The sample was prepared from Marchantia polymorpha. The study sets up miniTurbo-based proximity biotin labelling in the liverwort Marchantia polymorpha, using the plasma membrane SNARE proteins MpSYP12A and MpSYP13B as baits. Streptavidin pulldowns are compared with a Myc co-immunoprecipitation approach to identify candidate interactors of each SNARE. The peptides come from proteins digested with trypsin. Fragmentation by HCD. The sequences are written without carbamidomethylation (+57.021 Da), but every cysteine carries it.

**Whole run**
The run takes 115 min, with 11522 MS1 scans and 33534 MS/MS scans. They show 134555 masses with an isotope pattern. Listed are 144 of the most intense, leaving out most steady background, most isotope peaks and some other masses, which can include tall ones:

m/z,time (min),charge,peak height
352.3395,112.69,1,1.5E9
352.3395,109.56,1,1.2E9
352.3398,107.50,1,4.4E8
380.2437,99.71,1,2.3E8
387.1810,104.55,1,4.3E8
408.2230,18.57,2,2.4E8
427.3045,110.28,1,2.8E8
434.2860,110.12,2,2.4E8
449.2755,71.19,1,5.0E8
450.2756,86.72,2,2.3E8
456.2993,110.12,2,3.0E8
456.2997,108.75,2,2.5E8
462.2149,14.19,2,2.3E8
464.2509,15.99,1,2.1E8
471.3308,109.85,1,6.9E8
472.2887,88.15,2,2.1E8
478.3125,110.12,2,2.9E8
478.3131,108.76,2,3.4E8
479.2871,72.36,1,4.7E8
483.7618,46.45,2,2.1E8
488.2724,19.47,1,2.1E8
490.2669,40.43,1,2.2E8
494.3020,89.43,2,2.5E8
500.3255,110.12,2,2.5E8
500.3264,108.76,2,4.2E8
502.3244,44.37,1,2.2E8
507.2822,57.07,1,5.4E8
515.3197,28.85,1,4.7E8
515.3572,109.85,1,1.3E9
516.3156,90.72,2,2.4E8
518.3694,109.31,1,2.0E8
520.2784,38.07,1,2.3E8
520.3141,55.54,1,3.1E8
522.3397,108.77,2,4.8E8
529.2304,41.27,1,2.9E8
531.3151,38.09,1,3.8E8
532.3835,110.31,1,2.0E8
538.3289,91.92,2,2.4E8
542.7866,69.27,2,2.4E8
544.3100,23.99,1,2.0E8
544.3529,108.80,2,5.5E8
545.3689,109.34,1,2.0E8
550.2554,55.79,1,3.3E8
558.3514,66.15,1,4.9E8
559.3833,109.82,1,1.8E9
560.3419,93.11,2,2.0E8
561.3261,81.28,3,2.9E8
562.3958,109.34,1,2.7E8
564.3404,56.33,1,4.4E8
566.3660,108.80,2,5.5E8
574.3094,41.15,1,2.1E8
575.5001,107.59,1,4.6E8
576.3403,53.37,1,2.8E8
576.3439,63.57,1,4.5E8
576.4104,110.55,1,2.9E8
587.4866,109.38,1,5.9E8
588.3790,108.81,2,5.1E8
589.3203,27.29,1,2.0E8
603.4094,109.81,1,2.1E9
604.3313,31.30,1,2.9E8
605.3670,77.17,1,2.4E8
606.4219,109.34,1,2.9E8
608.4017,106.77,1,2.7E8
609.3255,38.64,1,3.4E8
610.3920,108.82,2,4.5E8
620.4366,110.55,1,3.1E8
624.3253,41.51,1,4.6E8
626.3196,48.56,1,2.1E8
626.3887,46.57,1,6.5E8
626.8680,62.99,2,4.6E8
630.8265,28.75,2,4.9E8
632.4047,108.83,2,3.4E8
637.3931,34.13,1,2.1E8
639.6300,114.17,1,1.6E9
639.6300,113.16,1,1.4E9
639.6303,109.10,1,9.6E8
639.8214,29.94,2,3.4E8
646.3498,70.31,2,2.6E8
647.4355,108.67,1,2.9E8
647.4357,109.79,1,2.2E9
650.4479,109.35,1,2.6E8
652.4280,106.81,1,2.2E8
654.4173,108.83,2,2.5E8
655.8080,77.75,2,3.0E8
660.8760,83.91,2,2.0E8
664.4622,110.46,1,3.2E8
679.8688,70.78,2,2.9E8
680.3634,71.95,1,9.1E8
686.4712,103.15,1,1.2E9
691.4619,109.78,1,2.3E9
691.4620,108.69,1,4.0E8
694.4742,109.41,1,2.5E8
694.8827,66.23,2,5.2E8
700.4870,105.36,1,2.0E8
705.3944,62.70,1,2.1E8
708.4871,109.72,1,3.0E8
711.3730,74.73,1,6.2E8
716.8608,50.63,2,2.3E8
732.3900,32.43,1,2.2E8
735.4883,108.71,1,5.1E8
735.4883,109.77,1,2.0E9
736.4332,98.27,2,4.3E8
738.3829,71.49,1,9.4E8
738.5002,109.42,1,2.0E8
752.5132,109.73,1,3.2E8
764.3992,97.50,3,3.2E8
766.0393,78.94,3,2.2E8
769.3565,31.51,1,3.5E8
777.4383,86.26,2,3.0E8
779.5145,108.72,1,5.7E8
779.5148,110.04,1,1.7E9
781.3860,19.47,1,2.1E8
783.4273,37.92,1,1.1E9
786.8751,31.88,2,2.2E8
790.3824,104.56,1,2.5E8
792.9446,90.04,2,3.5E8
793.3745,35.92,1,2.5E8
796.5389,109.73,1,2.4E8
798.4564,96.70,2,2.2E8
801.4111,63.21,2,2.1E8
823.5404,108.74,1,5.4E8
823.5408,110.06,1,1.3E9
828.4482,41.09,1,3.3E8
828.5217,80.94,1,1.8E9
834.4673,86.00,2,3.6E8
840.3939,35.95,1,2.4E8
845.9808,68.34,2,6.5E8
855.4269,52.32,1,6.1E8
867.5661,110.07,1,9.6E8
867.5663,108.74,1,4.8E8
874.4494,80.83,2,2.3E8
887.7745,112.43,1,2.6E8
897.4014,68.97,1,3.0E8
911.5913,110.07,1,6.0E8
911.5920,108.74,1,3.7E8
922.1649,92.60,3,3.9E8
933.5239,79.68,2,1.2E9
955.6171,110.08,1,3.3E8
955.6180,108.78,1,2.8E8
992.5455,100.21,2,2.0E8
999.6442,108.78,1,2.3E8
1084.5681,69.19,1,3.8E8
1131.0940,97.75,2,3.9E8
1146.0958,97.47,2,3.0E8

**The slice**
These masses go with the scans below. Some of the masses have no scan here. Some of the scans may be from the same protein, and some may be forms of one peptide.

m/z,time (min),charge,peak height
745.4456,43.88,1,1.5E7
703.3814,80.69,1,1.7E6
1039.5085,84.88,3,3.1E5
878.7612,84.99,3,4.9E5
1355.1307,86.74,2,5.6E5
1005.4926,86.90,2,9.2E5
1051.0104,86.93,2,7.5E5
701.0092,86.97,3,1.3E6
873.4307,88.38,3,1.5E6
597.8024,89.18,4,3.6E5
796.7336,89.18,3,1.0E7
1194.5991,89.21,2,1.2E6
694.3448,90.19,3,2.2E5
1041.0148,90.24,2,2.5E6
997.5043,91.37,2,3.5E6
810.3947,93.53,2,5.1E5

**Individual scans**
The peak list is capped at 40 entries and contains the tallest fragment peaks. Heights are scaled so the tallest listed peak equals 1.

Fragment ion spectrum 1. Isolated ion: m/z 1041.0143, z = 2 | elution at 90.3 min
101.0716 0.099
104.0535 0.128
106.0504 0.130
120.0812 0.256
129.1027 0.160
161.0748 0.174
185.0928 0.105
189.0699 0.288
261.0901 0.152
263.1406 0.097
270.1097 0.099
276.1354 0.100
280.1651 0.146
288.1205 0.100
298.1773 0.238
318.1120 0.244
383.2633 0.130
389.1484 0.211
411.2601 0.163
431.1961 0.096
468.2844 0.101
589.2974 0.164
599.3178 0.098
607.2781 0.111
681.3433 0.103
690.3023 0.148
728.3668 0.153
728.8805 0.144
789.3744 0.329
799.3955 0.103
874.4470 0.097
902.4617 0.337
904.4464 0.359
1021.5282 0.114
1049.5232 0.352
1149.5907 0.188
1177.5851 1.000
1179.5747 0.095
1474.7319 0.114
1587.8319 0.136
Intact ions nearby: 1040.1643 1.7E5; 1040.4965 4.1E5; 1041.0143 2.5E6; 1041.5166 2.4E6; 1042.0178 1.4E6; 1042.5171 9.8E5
Candidate: FRCPEVLFQPSLIGMEAS (prob. 99%)
Peaks accounted for: 101.0716 -> Q immonium, 104.0535 -> M immonium, 106.0504 -> y1+, 120.0812 -> F immonium, 161.0748 -> int. GM-CO, 185.0928 -> int. PS, 189.0699 -> int. GM, 261.0901 -> int. ME, 276.1354 -> int. FQ, 280.1651 -> int. PSL-H2O, 288.1205 -> y3-H2O+, 298.1773 -> int. PSL, 318.1120 -> int. GME, 389.1484 -> int. GMEA, 411.2601 -> int. PSLI, 431.1961 -> int. IGME, 468.2844 -> int. PSLIG, 589.2974 -> b9++, 607.2781 -> y6+, 681.3433 -> b11++, 690.3023 -> b5+, 728.8805 -> b12-H2O++, 789.3744 -> b6+, 902.4617 -> b7+, 904.4464 -> y9+, 1021.5282 -> a8+, 1049.5232 -> b8+, 1149.5907 -> a9+, 1177.5851 -> b9+, 1179.5747 -> y11+, 1587.8319 -> b13+

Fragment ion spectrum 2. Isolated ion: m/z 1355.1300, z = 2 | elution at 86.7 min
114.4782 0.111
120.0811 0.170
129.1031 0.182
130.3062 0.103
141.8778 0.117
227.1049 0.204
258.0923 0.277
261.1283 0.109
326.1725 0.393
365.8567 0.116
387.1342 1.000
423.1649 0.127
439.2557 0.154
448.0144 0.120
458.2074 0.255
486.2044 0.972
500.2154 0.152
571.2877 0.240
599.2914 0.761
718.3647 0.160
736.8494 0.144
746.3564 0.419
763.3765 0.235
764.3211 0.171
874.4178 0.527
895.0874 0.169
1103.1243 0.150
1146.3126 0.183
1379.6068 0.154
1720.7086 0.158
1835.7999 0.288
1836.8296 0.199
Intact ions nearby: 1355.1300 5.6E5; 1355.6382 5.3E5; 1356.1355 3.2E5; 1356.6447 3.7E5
Candidate: CPEVLFQPSLIGM[Oxidation]EASGIHETTYN (prob. 90%)
Peaks accounted for: 120.0811 -> F immonium, 227.1049 -> int. PE, 258.0923 -> b2+, 326.1725 -> int. PEV, 387.1342 -> b3+, 439.2557 -> int. PEVL, 458.2074 -> a4+, 486.2044 -> b4+, 599.2914 -> b5+, 718.3647 -> a6+, 746.3564 -> b6+, 764.3211 -> y6+, 874.4178 -> b7+

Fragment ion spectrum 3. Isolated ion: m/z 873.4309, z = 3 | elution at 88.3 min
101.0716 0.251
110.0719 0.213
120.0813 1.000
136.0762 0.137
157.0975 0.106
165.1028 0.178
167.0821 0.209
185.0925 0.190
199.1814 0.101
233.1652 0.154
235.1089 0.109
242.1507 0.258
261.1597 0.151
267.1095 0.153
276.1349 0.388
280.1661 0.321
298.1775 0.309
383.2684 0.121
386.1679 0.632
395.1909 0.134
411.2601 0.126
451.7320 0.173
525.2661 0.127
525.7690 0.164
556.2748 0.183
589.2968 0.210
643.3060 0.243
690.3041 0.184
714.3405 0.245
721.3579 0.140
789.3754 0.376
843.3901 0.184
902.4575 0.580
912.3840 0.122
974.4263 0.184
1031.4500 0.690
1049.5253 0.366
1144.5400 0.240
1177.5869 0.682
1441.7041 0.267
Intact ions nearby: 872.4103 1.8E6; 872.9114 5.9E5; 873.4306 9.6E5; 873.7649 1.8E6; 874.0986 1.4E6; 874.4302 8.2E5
Compared with scan 1, the neutral mass is about 537.26 Da heavier. Shared peaks include that scan's b5+, b6+, b7+, b8+, b9+ and b9++. Shifted by that mass: that scan's y1+ to 643.3060 (y6+ here), y6+ to 1144.5400 (y11+ here), y9+ to 1441.7041 (y14+ here).
Candidate: FRCPEVLFQPSLIGMEASGIHET (prob. 99%)
Peaks accounted for: 101.0716 -> Q immonium, 110.0719 -> H immonium, 120.0813 -> F immonium, 157.0975 -> int. PS-CO, 167.0821 -> int. PS-H2O, 185.0925 -> int. PS, 233.1652 -> int. LF-CO, 261.1597 -> int. LF, 267.1095 -> int. HE, 276.1349 -> int. FQ, 280.1661 -> int. PSL-H2O, 298.1775 -> int. PSL, 386.1679 -> y3+, 395.1909 -> b6++, 411.2601 -> int. PSLI, 451.7320 -> b7++, 525.2661 -> b8++, 525.7690 -> b8++ isotope, 556.2748 -> y5+, 589.2968 -> b9++, 643.3060 -> y6+, 690.3041 -> b5+, 714.3405 -> y7+, 721.3579 -> y14++, 789.3754 -> b6+, 843.3901 -> y8+, 902.4575 -> b7+, 974.4263 -> y9+, 1031.4500 -> y10+, 1049.5253 -> b8+, 1144.5400 -> y11+, 1177.5869 -> b9+, 1441.7041 -> y14+

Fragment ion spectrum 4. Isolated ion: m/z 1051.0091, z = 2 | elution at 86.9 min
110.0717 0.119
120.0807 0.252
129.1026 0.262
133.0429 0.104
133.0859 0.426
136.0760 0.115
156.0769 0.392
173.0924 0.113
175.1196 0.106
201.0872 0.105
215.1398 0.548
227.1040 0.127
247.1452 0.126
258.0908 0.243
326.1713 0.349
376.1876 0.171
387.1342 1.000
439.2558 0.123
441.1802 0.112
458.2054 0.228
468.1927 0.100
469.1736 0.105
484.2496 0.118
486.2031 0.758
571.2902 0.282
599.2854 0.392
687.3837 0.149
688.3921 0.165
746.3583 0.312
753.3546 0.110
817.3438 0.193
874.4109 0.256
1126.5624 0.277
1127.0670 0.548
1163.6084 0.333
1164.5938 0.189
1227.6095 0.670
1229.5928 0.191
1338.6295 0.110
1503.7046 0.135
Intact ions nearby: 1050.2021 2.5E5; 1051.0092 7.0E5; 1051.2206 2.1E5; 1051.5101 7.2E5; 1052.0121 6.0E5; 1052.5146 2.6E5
Compared with scan 2, this peptide measures about 608.24 Da lighter. Recurring here: scan 2's b2+, b3+, b4+, b5+, b6+ and b7+. Shifted by that mass: that scan's y6+ to 156.0769 (y1+ here).
Candidate: CPEVLFQPSLIGM[Oxidation]EASGIH (prob. 99%)
Peaks accounted for: 110.0717 -> H immonium, 120.0807 -> F immonium, 133.0429 -> a1+, 156.0769 -> y1+, 173.0924 -> int. EA-CO, 201.0872 -> int. EA, 227.1040 -> int. PE, 258.0908 -> b2+, 326.1713 -> int. PEV, 387.1342 -> b3+, 439.2558 -> int. PEVL, 458.2054 -> a4+, 468.1927 -> b4-H2O+, 484.2496 -> y5+, 486.2031 -> b4+, 571.2902 -> a5+, 599.2854 -> b5+, 746.3583 -> b6+, 753.3546 -> y8-CH4SO+, 817.3438 -> y8+, 874.4109 -> b7+, 1163.6084 -> y12-CH4SO+, 1227.6095 -> y12+, 1338.6295 -> y13-NH3+

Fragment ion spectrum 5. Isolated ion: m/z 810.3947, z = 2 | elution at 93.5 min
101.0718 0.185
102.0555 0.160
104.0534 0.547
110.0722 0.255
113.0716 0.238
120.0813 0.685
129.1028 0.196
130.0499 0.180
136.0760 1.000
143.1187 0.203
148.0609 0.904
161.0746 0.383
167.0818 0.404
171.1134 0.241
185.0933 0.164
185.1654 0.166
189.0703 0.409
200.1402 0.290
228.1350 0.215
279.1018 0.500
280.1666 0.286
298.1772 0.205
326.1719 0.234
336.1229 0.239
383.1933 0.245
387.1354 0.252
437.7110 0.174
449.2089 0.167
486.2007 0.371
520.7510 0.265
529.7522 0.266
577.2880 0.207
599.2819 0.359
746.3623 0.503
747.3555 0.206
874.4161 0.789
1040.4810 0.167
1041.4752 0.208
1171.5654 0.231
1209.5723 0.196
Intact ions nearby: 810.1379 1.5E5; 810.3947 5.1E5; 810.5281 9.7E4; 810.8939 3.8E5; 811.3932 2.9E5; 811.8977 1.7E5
Compared with scan 4, the neutral mass is about 481.23 Da lighter. Shared peaks include that scan's b3+, b4+, b5+, b6+ and b7+. Moved by the same mass: scan 4's y8+ to 336.1229 (y3+ here).
Candidate: CPEVLFQPSLIGME (prob. 99%)
Peaks accounted for: 101.0718 -> Q immonium, 102.0555 -> E immonium, 104.0534 -> M immonium, 120.0813 -> F immonium, 130.0499 -> y1-H2O+, 143.1187 -> int. IG-CO, 148.0609 -> y1+, 161.0746 -> int. GM-CO, 167.0818 -> int. PS-H2O, 171.1134 -> int. IG, 185.0933 -> int. PS, 189.0703 -> int. GM, 279.1018 -> y2+, 280.1666 -> int. PSL-H2O, 298.1772 -> int. PSL, 326.1719 -> int. PEV, 336.1229 -> y3+, 387.1354 -> b3+, 449.2089 -> y4+, 486.2007 -> b4+, 599.2819 -> b5+, 746.3623 -> b6+, 874.4161 -> b7+, 1040.4810 -> b9-H2O+, 1041.4752 -> b9-NH3+

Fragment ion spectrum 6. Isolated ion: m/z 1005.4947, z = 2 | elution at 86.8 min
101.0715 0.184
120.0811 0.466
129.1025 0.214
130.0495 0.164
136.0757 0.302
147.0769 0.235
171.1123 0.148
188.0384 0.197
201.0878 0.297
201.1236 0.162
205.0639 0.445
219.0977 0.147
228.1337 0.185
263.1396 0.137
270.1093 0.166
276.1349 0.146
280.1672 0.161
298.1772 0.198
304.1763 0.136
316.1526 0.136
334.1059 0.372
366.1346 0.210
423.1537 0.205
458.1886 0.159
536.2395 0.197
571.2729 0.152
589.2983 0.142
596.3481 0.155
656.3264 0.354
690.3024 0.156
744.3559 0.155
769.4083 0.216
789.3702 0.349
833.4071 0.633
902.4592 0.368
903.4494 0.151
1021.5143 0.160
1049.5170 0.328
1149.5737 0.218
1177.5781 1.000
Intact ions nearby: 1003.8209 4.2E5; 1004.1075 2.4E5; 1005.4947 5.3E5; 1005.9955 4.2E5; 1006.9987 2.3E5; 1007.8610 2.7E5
Relative to scan 1, the neutral mass is about 71.04 Da lighter. The peaks in common include that scan's b5+, b6+, b7+, b8+, b9+ and b9++. Shifted by that mass: scan 1's y6+ to 536.2395 (y5+ here), y9+ to 833.4071 (y8+ here).
Candidate: FRCPEVLFQPSLIGM[Oxidation]EA (prob. 99%)
Peaks accounted for: 101.0715 -> Q immonium, 120.0811 -> F immonium, 171.1123 -> int. IG, 201.0878 -> y2-H2O+, 201.1236 -> int. SL, 205.0639 -> int. GM[Oxidation], 219.0977 -> y2+, 276.1349 -> int. FQ, 280.1672 -> int. PSL-H2O, 298.1772 -> int. PSL, 304.1763 -> b2+, 334.1059 -> int. GM[Oxidation]E, 366.1346 -> y3+, 423.1537 -> y4+, 536.2395 -> y5+, 589.2983 -> b9++, 690.3024 -> b5+, 769.4083 -> y8-CH4SO+, 789.3702 -> b6+, 833.4071 -> y8+, 902.4592 -> b7+, 1049.5170 -> b8+, 1177.5781 -> b9+

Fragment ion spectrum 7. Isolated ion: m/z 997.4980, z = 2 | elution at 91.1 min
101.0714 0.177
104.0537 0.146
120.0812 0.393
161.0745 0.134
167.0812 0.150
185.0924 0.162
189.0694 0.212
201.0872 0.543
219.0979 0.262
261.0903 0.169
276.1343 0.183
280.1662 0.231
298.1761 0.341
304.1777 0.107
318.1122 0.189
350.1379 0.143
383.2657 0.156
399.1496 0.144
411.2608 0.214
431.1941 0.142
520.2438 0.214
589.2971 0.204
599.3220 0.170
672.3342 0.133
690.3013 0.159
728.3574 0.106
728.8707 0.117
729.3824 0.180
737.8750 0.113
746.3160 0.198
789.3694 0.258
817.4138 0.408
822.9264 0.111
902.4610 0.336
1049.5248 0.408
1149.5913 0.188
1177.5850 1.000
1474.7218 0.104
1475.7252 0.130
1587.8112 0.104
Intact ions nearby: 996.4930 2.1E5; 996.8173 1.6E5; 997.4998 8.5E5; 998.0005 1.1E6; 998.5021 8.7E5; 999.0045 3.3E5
Compared with scan 6, the neutral mass is about 15.99 Da lighter. Recurring here: scan 6's b2+, b5+, b6+, b7+, b8+, b9+, b9++ and y2+. Shifted by that mass: scan 6's y3+ to 350.1379, y5+ to 520.2438, y8+ to 817.4138.
Candidate: FRCPEVLFQPSLIGMEA (prob. 99%)
Peaks accounted for: 101.0714 -> Q immonium, 104.0537 -> M immonium, 120.0812 -> F immonium, 161.0745 -> int. GM-CO, 167.0812 -> int. PS-H2O, 185.0924 -> int. PS, 189.0694 -> int. GM, 201.0872 -> y2-H2O+, 219.0979 -> y2+, 261.0903 -> int. ME, 276.1343 -> int. FQ, 280.1662 -> int. PSL-H2O, 298.1761 -> int. PSL, 304.1777 -> b2+, 318.1122 -> int. GME, 350.1379 -> y3+, 411.2608 -> int. PSLI, 431.1941 -> int. IGME, 520.2438 -> y5+, 589.2971 -> b9++, 599.3220 -> int. PSLIGM, 672.3342 -> b11-H2O++, 690.3013 -> b5+, 728.8707 -> b12-H2O++, 737.8750 -> b12++, 789.3694 -> b6+, 817.4138 -> y8+, 822.9264 -> b14++, 902.4610 -> b7+, 1049.5248 -> b8+, 1149.5913 -> a9+, 1177.5850 -> b9+, 1587.8112 -> b13+

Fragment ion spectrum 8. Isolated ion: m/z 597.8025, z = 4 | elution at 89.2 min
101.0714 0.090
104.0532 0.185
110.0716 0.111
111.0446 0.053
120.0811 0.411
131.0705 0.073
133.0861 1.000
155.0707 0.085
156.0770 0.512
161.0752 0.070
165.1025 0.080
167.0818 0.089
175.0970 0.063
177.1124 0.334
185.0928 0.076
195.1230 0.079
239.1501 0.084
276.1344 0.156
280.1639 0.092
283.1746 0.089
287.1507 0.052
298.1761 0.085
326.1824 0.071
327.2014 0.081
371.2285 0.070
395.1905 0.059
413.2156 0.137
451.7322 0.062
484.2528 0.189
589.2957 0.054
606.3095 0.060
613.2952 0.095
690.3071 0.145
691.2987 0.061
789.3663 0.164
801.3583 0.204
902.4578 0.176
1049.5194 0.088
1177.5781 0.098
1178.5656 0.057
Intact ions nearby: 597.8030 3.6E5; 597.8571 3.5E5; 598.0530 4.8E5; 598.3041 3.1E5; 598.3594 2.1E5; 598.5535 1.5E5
Compared with scan 3, the neutral mass is about 230.09 Da lighter. The peaks in common include that scan's b5+, b6+, b6++, b7+, b7++, b8+, b9+ and b9++. Shifted by that mass: that scan's y3+ to 156.0770 (y1+ here), y5+ to 326.1824 (y3+ here), y6+ to 413.2156 (y4+ here), y7+ to 484.2528 (y5+ here), y8+ to 613.2952 (y6+ here).
Candidate: FRCPEVLFQPSLIGMEASGIH (prob. 99%)
Peaks accounted for: 101.0714 -> Q immonium, 104.0532 -> M immonium, 110.0716 -> H immonium, 120.0811 -> F immonium, 156.0770 -> y1+, 167.0818 -> int. PS-H2O, 185.0928 -> int. PS, 276.1344 -> int. FQ, 280.1639 -> int. PSL-H2O, 287.1507 -> b2-NH3+, 298.1761 -> int. PSL, 326.1824 -> y3+, 371.2285 -> int. SLIG, 395.1905 -> b6++, 413.2156 -> y4+, 451.7322 -> b7++, 484.2528 -> y5+, 589.2957 -> b9++, 606.3095 -> y12++, 613.2952 -> y6+, 690.3071 -> b5+, 789.3663 -> b6+, 801.3583 -> y8+, 902.4578 -> b7+, 1049.5194 -> b8+, 1177.5781 -> b9+

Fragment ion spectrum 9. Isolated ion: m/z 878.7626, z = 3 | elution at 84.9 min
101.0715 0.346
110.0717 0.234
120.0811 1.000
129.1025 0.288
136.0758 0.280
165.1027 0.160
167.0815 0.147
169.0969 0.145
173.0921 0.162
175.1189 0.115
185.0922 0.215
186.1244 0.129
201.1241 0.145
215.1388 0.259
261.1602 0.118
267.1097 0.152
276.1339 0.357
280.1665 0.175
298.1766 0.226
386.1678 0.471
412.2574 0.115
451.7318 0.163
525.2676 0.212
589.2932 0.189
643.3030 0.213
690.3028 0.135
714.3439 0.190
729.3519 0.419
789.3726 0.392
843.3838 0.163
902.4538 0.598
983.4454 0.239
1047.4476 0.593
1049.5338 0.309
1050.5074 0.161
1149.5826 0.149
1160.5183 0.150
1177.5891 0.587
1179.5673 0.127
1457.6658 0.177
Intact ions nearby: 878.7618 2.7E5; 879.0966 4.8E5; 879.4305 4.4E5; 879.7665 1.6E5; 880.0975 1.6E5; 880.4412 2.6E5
Against scan 3, the neutral mass is about 16.00 Da heavier. Shared peaks include scan 3's b8+, b8++, b9+, b9++, y3+, y6+, y7+ and y8+. Shifted by that mass, divided by the ion's charge: scan 3's y10+ to 1047.4476, y11+ to 1160.5183, y14++ to 729.3519.
Candidate: FRCPEVLFQPSLIGM[Oxidation]EASGIHET (prob. 99%)
Peaks accounted for: 101.0715 -> Q immonium, 110.0717 -> H immonium, 120.0811 -> F immonium, 167.0815 -> int. PS-H2O, 185.0922 -> int. PS, 201.1241 -> int. SL, 261.1602 -> int. LF, 267.1097 -> int. HE, 276.1339 -> int. FQ, 280.1665 -> int. PSL-H2O, 298.1766 -> int. PSL, 386.1678 -> y3+, 451.7318 -> b7++, 525.2676 -> b8++, 589.2932 -> b9++, 643.3030 -> y6+, 690.3028 -> b5+, 714.3439 -> y7+, 729.3519 -> y14++, 789.3726 -> b6+, 843.3838 -> y8+, 902.4538 -> b7+, 983.4454 -> y10-CH4SO+, 1047.4476 -> y10+, 1049.5338 -> b8+, 1149.5826 -> a9+, 1160.5183 -> y11+, 1177.5891 -> b9+

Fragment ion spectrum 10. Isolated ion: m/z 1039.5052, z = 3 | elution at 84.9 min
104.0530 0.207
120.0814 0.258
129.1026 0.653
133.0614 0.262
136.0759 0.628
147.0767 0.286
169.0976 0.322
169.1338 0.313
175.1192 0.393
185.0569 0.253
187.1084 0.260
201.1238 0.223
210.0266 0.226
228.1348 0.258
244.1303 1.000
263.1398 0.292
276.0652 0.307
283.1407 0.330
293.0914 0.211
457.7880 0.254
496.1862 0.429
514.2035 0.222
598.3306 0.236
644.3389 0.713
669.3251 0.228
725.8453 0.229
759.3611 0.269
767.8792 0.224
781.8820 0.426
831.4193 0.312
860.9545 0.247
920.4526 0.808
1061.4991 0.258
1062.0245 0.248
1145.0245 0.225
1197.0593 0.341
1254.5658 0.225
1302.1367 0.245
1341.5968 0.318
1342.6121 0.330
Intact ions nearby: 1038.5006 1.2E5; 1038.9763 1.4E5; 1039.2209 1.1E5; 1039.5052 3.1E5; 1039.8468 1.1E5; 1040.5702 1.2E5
Candidate: CDVDIRKDLYGNIVLSGGTTM[Oxidation]FPGISDR picked at isotope +1 (prob. 80%); or CDVDIRKDLYGN[Deamidated]IVLSGGTTM[Oxidation]FPGISDR (prob. 5%)
The 1 Da shift has two readings: isotope or deamidation.
Peaks accounted for, taking the likeliest candidate: 104.0530 -> M immonium, 120.0814 -> F immonium, 136.0759 -> Y immonium, 175.1192 -> y1+, 276.0652 -> b2+, 644.3389 -> y6+, 781.8820 -> b13++, 831.4193 -> b14++, 1254.5658 -> y12+, 1341.5968 -> y13+

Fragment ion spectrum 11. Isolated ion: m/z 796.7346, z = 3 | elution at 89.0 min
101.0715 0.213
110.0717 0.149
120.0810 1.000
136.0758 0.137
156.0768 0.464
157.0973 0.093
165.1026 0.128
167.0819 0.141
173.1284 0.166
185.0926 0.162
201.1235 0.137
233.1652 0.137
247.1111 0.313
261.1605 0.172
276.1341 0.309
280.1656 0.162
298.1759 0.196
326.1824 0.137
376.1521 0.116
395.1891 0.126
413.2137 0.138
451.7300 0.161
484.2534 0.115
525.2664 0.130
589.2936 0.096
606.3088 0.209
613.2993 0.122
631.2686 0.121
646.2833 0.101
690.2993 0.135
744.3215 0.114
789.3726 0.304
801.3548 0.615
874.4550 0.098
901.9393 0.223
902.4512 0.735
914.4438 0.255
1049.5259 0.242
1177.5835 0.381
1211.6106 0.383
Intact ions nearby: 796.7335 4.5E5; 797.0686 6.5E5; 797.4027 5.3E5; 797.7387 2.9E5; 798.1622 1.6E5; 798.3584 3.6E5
Same neutral mass as scan 8, at another charge and at about the same time. Recurring here: scan 8's b9++, y1+, y3+, y4+, y5+, y6+, y8+ and y12++.
Candidate: FRCPEVLFQPSLIGMEASGIH (prob. 99%)
Peaks accounted for: 101.0715 -> Q immonium, 110.0717 -> H immonium, 120.0810 -> F immonium, 156.0768 -> y1+, 157.0973 -> int. PS-CO, 167.0819 -> int. PS-H2O, 173.1284 -> int. SL-CO, 185.0926 -> int. PS, 201.1235 -> int. SL, 233.1652 -> int. LF-CO, 261.1605 -> int. LF, 276.1341 -> int. FQ, 280.1656 -> int. PSL-H2O, 298.1759 -> int. PSL, 326.1824 -> y3+, 395.1891 -> b6++, 413.2137 -> y4+, 451.7300 -> b7++, 484.2534 -> y5+, 525.2664 -> b8++, 589.2936 -> b9++, 606.3088 -> y12++, 613.2993 -> y6+, 690.2993 -> b5+, 789.3726 -> b6+, 801.3548 -> y8+, 874.4550 -> a7+, 902.4512 -> b7+, 914.4438 -> y9+, 1049.5259 -> b8+, 1177.5835 -> b9+, 1211.6106 -> y12+

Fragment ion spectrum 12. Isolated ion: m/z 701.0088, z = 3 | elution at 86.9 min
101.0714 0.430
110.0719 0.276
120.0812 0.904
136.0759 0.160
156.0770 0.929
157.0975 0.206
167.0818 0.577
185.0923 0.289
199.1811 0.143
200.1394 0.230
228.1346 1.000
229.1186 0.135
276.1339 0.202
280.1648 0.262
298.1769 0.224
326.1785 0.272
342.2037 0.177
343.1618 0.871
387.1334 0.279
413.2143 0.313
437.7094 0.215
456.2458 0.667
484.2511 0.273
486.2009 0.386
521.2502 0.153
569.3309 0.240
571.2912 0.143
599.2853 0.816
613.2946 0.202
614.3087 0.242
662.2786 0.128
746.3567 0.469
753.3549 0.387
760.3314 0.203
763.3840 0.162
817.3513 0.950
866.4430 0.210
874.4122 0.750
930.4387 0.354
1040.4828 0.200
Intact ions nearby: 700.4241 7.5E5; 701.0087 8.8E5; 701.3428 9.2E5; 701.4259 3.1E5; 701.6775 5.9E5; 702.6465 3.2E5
Same neutral mass as scan 4, at another charge and at about the same time. Shared peaks include scan 4's b3+, b4+, b5+, b6+, b7+, y1+, y5+ and y8+.
Candidate: CPEVLFQPSLIGM[Oxidation]EASGIH (prob. 99%)
Peaks accounted for: 101.0714 -> Q immonium, 110.0719 -> H immonium, 120.0812 -> F immonium, 156.0770 -> y1+, 157.0975 -> int. PS-CO, 167.0818 -> int. PS-H2O, 185.0923 -> int. PS, 229.1186 -> int. EV, 276.1339 -> int. FQ, 280.1648 -> int. PSL-H2O, 298.1769 -> int. PSL, 326.1785 -> y3+, 342.2037 -> int. EVL, 387.1334 -> b3+, 413.2143 -> y4+, 484.2511 -> y5+, 486.2009 -> b4+, 571.2912 -> a5+, 599.2853 -> b5+, 613.2946 -> y6+, 614.3087 -> y12++, 746.3567 -> b6+, 753.3549 -> y8-CH4SO+, 760.3314 -> y7+, 817.3513 -> y8+, 866.4430 -> y9-CH4SO+, 874.4122 -> b7+, 930.4387 -> y9+, 1040.4828 -> b9-H2O+

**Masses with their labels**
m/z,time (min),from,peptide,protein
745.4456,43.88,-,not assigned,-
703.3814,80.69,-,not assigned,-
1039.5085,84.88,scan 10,CDVDIRKDLYGNIVLSGGTTM[Oxidation]FPGISDR picked at isotope +1 (uncertain),Actin (A0A176WPQ5)
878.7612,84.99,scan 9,FRCPEVLFQPSLIGM[Oxidation]EASGIHET,Actin (A0A176WPQ5)
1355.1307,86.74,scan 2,CPEVLFQPSLIGM[Oxidation]EASGIHETTYN,Actin (A0A176WPQ5)
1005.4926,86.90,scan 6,FRCPEVLFQPSLIGM[Oxidation]EA,Actin (A0A176WPQ5)
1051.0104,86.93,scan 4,CPEVLFQPSLIGM[Oxidation]EASGIH,Actin (A0A176WPQ5)
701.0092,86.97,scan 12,CPEVLFQPSLIGM[Oxidation]EASGIH,Actin (A0A176WPQ5)
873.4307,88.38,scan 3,FRCPEVLFQPSLIGMEASGIHET,Actin (A0A176WPQ5)
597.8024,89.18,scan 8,FRCPEVLFQPSLIGMEASGIH,Actin (A0A176WPQ5)
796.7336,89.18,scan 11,FRCPEVLFQPSLIGMEASGIH,Actin (A0A176WPQ5)
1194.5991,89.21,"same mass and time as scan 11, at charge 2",FRCPEVLFQPSLIGMEASGIH,Actin (A0A176WPQ5)
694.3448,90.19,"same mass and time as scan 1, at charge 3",FRCPEVLFQPSLIGMEAS,Actin (A0A176WPQ5)
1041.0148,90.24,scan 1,FRCPEVLFQPSLIGMEAS,Actin (A0A176WPQ5)
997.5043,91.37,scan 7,FRCPEVLFQPSLIGMEA,Actin (A0A176WPQ5)
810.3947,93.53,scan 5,CPEVLFQPSLIGME,Actin (A0A176WPQ5)

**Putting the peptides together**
- Scans 1, 2, 3, 4, 5, 6, 7, 8, 9, 10, 11 and 12: 8 peptides of Actin (AXG93_763s1210, A0A176WPQ5). These scans cover residues 257-282 and 287-314 of its 377 residues.